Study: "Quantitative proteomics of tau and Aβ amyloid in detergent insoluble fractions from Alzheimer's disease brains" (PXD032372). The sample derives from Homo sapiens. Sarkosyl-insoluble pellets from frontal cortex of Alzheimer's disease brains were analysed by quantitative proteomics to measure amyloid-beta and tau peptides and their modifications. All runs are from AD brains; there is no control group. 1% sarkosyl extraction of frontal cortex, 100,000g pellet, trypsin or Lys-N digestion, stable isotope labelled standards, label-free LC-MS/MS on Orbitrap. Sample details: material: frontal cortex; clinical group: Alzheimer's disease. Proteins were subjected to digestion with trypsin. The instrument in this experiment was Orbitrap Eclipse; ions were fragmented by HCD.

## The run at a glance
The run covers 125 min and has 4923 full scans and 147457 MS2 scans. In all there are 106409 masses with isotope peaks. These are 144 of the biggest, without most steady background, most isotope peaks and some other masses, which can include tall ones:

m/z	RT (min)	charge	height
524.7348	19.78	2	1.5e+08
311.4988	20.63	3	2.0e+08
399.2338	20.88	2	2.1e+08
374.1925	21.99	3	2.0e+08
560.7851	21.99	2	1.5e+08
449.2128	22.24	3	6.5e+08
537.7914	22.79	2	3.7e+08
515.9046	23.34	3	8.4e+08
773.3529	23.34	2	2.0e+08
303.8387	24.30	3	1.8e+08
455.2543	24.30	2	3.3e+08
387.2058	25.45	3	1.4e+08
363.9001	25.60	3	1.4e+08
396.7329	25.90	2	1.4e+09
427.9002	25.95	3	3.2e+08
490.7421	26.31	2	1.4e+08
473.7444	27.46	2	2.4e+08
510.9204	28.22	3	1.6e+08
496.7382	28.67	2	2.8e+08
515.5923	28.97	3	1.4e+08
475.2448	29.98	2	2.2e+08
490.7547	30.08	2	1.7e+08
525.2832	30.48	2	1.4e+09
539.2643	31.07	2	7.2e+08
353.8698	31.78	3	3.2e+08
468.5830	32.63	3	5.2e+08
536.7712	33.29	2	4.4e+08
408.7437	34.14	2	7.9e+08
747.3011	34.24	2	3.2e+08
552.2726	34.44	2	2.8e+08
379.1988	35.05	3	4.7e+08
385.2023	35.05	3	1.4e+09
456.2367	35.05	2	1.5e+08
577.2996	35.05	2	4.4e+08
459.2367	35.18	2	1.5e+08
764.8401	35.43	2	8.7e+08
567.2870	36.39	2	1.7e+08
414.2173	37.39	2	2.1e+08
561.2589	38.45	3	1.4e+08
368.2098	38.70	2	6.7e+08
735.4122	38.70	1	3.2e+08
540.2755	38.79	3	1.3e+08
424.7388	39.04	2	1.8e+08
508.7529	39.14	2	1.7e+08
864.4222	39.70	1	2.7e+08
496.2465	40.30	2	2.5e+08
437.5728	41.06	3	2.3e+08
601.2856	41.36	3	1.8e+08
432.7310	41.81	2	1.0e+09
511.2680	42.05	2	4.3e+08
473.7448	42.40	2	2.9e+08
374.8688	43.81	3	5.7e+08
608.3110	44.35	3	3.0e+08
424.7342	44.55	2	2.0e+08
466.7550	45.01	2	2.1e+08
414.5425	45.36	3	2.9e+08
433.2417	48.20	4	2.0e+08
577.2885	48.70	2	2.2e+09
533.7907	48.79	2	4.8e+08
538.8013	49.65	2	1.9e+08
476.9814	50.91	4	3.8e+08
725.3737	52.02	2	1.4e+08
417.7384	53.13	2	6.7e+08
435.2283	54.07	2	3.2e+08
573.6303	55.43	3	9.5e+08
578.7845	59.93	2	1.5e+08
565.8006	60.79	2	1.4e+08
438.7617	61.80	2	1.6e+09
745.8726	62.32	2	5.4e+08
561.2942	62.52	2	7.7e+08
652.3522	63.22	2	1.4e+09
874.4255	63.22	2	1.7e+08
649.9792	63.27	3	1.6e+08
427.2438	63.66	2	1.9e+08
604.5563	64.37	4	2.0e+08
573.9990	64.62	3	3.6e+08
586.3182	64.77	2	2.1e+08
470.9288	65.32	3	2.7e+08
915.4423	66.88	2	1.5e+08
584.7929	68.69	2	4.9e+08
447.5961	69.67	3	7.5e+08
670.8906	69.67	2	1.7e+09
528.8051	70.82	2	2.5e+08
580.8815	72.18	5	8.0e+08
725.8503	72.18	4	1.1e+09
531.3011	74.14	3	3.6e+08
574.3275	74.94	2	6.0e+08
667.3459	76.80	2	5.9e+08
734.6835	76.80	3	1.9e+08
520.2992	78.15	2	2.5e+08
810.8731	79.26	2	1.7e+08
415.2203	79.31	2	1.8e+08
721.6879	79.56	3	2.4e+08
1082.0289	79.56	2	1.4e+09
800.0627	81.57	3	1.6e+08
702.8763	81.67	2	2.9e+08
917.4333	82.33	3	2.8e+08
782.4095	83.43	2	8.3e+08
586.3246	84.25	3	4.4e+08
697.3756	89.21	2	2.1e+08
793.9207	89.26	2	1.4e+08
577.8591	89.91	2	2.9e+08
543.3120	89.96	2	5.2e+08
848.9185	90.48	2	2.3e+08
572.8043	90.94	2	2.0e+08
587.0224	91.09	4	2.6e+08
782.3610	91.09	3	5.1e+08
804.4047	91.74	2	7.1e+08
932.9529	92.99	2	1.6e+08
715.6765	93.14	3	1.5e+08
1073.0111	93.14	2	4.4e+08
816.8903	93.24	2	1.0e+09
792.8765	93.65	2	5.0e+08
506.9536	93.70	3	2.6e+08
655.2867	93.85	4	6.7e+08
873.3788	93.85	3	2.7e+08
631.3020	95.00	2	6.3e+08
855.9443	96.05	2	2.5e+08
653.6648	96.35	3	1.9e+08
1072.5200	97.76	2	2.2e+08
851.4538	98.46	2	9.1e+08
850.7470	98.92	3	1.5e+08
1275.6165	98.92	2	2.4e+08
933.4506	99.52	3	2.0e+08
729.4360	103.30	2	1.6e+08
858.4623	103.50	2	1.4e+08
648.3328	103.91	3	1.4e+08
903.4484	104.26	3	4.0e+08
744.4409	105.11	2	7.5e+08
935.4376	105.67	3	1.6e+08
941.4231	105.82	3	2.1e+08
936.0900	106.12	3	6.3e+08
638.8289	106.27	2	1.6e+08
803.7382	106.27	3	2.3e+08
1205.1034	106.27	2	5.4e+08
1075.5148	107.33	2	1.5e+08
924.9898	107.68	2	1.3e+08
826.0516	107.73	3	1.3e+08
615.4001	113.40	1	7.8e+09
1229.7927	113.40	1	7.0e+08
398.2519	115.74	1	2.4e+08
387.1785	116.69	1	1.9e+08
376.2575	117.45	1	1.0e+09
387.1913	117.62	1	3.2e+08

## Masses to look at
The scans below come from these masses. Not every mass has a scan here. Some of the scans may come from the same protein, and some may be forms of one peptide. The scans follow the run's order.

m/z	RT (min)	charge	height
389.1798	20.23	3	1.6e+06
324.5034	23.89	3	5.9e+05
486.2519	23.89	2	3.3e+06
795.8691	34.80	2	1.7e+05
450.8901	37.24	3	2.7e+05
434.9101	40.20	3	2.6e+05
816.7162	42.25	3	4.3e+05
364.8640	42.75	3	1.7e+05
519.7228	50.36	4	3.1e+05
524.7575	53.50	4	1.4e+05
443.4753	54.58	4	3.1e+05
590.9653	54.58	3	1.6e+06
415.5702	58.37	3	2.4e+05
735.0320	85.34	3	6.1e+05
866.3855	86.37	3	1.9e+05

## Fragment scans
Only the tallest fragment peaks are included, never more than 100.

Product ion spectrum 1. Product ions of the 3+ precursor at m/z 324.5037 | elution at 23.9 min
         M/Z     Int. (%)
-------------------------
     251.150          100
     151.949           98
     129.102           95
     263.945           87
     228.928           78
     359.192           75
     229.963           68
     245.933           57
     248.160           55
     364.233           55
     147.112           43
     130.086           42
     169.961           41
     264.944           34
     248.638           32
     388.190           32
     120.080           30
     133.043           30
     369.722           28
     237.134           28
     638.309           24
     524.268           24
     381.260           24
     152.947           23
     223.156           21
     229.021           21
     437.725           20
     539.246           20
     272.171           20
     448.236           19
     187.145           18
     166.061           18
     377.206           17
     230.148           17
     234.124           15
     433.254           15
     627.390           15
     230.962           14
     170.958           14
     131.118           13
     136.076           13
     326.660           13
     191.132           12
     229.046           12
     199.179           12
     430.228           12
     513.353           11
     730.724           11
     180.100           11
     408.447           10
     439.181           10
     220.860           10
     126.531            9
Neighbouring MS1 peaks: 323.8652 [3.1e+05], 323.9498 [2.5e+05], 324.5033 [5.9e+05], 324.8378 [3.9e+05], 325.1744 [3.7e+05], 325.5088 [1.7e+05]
Annotated peaks: 129.10 -> y1-H2O, 130.09 -> y1-NH3, 133.04 -> C(cam) immonium, 147.11 -> y1, 180.10 -> y3-H2O++, 223.16 -> a2, 230.15 -> y2-H2O, 248.16 -> y2, 251.15 -> b2, 359.19 -> y3-H2O, 364.23 -> b3, 377.21 -> y3, 430.23 -> y4-H2O, 448.24 -> y4, 524.27 -> b4
Leading candidate: LHLC[+57.0215]AETK (0.99)

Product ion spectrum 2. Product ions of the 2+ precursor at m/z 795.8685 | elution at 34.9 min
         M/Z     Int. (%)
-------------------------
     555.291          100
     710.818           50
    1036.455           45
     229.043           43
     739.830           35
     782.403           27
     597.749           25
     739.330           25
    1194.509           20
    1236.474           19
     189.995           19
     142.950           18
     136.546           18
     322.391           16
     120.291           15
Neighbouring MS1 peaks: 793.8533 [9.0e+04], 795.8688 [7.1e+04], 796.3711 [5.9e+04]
Annotated peaks: 555.29 -> y5, 710.82 -> y12++, 739.33 -> y13++, 739.83 -> y13++ M+1, 1036.46 -> b9
Leading candidate: IGPEC[+57.0215]HDVQPPEGR (0.90)

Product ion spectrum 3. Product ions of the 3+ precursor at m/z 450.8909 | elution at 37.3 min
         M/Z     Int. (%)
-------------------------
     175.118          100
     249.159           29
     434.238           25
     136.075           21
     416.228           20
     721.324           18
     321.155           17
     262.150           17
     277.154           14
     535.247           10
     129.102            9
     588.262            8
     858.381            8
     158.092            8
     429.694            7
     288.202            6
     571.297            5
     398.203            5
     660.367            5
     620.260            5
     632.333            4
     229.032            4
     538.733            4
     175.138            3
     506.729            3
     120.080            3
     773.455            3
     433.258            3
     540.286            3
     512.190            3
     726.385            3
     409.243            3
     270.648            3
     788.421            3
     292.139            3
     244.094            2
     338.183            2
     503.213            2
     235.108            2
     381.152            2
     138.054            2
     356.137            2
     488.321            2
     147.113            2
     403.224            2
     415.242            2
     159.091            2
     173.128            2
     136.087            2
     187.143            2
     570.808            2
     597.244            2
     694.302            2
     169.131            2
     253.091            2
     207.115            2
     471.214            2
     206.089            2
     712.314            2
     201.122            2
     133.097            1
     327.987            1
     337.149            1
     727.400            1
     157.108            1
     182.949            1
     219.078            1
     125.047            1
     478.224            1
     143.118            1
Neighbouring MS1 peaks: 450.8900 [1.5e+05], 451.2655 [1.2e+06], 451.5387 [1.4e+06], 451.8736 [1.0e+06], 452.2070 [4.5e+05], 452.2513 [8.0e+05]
Annotated peaks: 157.11 -> y1-H2O, 158.09 -> y1-NH3, 175.12 -> y1, 253.09 -> b2, 270.65 -> y4++, 288.20 -> y2, 381.15 -> b3, 403.22 -> y3, 512.19 -> b4, 540.29 -> y4, 694.30 -> b6-H2O, 712.31 -> b6, 726.39 -> y6
Leading candidate: HDQMLSVHDIR (0.99)
Probable co-eluting peptide: IYAM[+15.9949]HWGTDSR (3+, m/z 451.54): 262.15 -> y2, 277.15 -> b2, 478.22 -> y4, 535.25 -> y5, 721.32 -> y6, 858.38 -> y7

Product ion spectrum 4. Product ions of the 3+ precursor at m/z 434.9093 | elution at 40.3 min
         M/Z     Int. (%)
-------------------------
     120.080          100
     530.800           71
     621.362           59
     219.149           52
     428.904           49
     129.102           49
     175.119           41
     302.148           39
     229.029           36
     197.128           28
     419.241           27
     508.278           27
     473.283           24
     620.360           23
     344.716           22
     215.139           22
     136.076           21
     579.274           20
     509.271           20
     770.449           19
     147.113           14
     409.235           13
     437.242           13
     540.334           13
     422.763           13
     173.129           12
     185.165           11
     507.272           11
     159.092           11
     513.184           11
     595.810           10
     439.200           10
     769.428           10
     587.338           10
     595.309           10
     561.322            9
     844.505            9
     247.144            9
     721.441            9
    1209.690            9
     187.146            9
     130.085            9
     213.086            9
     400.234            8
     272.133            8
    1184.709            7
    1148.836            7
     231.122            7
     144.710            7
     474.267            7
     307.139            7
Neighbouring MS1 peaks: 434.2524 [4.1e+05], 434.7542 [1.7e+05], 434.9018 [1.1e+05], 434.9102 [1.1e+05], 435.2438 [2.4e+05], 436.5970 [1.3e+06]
Annotated peaks: 120.08 -> F immonium, 175.12 -> y1, 215.14 -> a2, 344.72 -> y5++, 400.23 -> y6-H2O++, 409.24 -> y6++, 419.24 -> y3, 428.90 -> precursor-H2O+++, 473.28 -> y7++, 530.80 -> y8++, 587.34 -> y9++
Leading candidate: ELDKEIRPFR (0.99)

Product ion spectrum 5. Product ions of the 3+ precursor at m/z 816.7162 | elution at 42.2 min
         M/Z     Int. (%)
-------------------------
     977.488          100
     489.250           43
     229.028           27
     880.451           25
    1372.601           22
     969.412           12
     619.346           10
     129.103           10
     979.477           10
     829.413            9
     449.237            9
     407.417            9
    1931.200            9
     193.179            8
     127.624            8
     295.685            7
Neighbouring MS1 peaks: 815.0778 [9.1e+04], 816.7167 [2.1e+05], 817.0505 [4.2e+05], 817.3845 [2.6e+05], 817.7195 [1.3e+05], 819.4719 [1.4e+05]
Annotated peaks: 129.10 -> y1-H2O, 449.24 -> y4, 489.25 -> y10++, 619.35 -> y6, 829.41 -> b8, 880.45 -> y9, 977.49 -> y10, 1372.60 -> b13
Leading candidate: GKLSAEENPDDSEVPSSSGINSTK (0.90)

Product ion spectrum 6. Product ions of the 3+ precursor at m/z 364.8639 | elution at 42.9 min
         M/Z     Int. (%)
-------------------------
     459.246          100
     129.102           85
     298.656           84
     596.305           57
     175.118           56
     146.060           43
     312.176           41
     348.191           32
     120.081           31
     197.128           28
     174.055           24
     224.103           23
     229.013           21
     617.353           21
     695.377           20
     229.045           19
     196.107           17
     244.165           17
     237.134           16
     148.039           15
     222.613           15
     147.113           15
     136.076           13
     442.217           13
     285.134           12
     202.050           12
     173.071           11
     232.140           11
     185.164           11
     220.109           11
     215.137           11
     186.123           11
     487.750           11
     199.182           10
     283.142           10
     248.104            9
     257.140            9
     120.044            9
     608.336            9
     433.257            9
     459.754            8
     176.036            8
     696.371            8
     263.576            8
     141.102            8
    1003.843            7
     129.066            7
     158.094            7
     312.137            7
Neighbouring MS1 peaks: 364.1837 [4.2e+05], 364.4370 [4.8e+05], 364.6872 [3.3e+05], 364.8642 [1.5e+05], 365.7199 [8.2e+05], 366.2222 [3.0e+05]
Annotated peaks: 129.10 -> y1-H2O, 147.11 -> y1, 298.66 -> y5++, 348.19 -> y6++, 596.31 -> y5, 695.38 -> b6
Leading candidate: [+42.0106]-LQNVTPHNK (0.98)

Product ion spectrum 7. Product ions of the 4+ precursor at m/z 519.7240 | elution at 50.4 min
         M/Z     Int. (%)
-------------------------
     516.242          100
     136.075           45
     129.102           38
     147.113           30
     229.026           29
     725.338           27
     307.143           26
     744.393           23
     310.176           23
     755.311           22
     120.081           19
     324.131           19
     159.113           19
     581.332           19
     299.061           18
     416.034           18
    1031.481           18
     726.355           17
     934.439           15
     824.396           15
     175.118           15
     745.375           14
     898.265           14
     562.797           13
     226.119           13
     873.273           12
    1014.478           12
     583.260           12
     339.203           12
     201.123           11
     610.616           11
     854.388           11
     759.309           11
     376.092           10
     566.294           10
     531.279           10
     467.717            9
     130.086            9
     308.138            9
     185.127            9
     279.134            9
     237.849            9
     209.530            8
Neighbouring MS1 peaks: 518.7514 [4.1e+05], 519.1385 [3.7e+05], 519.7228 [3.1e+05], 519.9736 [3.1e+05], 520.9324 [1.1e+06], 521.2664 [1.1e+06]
Annotated peaks: 120.08 -> F immonium, 129.10 -> y1-H2O, 130.09 -> y1-NH3, 147.11 -> y1, 307.14 -> y2, 467.72 -> y7++, 516.24 -> y8++, 725.34 -> int PC[+57.0215]VRPD, 934.44 -> y7, 1031.48 -> y8
Leading candidate: NDC[+57.0215]HFEELPC[+57.0215]VRPDC[+57.0215]K (0.90)

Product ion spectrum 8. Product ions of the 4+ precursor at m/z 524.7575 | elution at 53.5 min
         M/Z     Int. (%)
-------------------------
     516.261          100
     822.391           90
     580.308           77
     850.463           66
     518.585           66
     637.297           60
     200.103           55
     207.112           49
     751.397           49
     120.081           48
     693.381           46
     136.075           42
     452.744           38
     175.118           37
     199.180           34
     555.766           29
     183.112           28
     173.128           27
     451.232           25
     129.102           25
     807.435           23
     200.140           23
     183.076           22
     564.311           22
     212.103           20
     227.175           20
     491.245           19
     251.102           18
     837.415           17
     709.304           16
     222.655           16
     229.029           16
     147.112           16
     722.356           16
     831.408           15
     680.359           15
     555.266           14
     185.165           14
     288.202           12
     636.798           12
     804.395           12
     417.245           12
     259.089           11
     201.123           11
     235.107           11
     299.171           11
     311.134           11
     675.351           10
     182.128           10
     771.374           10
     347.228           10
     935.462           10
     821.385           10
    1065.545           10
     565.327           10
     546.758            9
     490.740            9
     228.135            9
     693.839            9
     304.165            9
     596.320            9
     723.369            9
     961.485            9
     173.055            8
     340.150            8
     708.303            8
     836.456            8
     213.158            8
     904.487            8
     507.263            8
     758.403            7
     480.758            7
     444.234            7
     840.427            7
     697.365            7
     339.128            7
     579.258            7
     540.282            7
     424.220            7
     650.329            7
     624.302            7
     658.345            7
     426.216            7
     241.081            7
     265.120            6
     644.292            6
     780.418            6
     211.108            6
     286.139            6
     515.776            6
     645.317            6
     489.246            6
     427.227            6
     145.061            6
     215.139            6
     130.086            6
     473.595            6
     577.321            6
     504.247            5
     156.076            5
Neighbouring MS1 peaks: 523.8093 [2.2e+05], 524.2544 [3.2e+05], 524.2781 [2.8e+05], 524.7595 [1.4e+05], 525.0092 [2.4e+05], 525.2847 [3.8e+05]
Annotated peaks: 120.08 -> F immonium, 175.12 -> y1, 207.11 -> a2, 235.11 -> b2, 304.17 -> y2, 540.28 -> y4, 555.77 -> b11-H2O++, 636.80 -> y11-NH3++, 645.32 -> y11++, 650.33 -> y5-H2O, 722.36 -> y6-NH3, 822.39 -> y15-H2O++, 831.41 -> y15++, 840.43 -> y7, 1065.55 -> y9
Leading candidate: SFSLGDLSHSPQTAQHVER (0.60)

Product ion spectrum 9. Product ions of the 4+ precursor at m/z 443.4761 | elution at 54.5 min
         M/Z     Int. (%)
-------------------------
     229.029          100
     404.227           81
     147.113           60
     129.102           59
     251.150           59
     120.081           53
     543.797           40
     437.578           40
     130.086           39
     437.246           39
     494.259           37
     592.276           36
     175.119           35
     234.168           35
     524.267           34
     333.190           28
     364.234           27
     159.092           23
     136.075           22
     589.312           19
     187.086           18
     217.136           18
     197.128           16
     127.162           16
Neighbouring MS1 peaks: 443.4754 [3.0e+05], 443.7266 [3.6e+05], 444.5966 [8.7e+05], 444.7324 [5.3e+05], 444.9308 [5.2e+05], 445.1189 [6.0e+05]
Against scan 1, this peptide measures about 799.39 Da heavier. The peaks in common include scan 1's b2, b3, b4 and y1.
Annotated peaks: 129.10 -> y1-H2O, 130.09 -> y1-NH3, 147.11 -> y1, 159.09 -> W immonium, 251.15 -> b2, 333.19 -> y2, 364.23 -> b3, 404.23 -> y3, 524.27 -> b4, 592.28 -> b10++
Leading candidate: LHLC[+57.0215]AETKDDALAWK (0.99)

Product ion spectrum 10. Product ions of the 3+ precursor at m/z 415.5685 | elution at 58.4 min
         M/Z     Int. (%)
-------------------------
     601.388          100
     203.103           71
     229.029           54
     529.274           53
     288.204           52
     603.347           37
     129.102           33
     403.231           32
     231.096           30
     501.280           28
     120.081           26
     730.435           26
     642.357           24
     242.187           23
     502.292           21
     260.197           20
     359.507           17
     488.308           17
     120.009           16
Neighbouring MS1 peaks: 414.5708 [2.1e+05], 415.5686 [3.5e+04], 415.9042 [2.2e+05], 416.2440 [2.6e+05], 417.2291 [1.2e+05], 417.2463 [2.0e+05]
Annotated peaks: 288.20 -> y2, 403.23 -> y3, 501.28 -> y9++, 529.27 -> b5, 603.35 -> y5, 642.36 -> b6
Leading candidate: SRDGLLTVN[+0.9840]LR (0.99)

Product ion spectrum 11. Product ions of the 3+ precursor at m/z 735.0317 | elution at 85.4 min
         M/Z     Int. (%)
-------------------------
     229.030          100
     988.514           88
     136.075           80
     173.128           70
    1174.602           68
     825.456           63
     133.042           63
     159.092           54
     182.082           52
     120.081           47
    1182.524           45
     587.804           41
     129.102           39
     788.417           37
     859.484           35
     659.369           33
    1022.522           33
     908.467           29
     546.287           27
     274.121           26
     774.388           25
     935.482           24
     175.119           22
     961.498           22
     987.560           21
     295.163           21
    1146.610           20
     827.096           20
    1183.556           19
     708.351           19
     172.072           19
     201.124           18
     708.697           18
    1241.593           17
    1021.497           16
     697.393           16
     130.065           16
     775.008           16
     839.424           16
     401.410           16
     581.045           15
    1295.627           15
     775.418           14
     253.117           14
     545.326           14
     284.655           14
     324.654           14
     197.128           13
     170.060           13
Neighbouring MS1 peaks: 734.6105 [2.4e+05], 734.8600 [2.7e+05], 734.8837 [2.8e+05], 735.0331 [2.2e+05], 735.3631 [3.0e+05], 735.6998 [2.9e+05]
Annotated peaks: 120.08 -> F immonium, 133.04 -> C(cam) immonium, 173.13 -> a2, 175.12 -> y1, 201.12 -> b2, 546.29 -> y4, 659.37 -> y5, 708.35 -> b12++, 788.42 -> y6, 908.47 -> b8, 935.48 -> y7, 1022.52 -> y8, 1182.52 -> y9, 1295.63 -> y10
Leading candidate: SIQSLHNQIC[+57.0215]SFEIEIER (0.99)

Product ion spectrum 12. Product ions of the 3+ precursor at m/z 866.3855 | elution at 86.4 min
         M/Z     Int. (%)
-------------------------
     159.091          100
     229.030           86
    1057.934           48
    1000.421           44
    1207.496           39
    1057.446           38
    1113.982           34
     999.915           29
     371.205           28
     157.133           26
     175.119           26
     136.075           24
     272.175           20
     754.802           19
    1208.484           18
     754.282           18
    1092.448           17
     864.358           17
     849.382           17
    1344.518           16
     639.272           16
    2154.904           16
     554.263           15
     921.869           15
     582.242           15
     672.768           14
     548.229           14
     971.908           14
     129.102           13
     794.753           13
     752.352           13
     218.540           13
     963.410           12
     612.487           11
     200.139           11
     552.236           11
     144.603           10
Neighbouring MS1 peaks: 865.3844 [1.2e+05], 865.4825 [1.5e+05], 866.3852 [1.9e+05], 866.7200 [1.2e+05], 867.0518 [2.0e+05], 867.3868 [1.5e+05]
Annotated peaks: 136.08 -> Y immonium, 157.13 -> a2, 159.09 -> W immonium, 175.12 -> y1, 371.21 -> b3, 548.23 -> y4, 672.77 -> y11++, 864.36 -> y14++, 963.41 -> y8, 999.92 -> y17++, 1000.42 -> y17++ M+1, 1057.45 -> y18++, 1092.45 -> y9, 1113.98 -> y19++, 1344.52 -> y11
Leading candidate: ALWLDGTLGYYHDETAQDEEDR (0.90)

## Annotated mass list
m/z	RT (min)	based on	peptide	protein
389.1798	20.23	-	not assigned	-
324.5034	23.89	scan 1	LHLC[+57.0215]AETK	PLEKHB1
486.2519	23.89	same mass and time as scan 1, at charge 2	LHLC[+57.0215]AETK	PLEKHB1
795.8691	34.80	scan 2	IGPEC[+57.0215]HDVQPPEGR	PLEKHB1
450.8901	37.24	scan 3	HDQMLSVHDIR	TRAF3
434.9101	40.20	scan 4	ELDKEIRPFR	TRAF3
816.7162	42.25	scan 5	GKLSAEENPDDSEVPSSSGINSTK	GTF3C3
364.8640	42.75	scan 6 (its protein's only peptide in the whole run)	[+42.0106]-LQNVTPHNK	BRD2 (rests on one peptide)
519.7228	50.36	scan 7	NDC[+57.0215]HFEELPC[+57.0215]VRPDC[+57.0215]K	TRAF3
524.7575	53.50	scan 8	SFSLGDLSHSPQTAQHVER (uncertain)	CCDC177, if the peptide is right
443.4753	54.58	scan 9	LHLC[+57.0215]AETKDDALAWK	PLEKHB1
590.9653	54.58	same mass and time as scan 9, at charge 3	LHLC[+57.0215]AETKDDALAWK	PLEKHB1
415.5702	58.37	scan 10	SRDGLLTVN[+0.9840]LR	PLEKHB1
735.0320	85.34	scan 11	SIQSLHNQIC[+57.0215]SFEIEIER	TRAF3
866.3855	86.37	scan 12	ALWLDGTLGYYHDETAQDEEDR	PLEKHB1

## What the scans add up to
- Scans 1, 2, 9, 10 and 12: 5 peptides of Pleckstrin homology domain-containing family B member 1 (PLEKHB1, Q9UF11). These scans cover residues 44-65, 77-101 and 106-120 of its 243 residues.
- Scans 3, 4, 7 and 11: 4 peptides of TNF receptor-associated factor 3 (TRAF3, Q13114). These scans cover residues 139-154, 287-304, 332-341 and 388-398 of its 568 residues.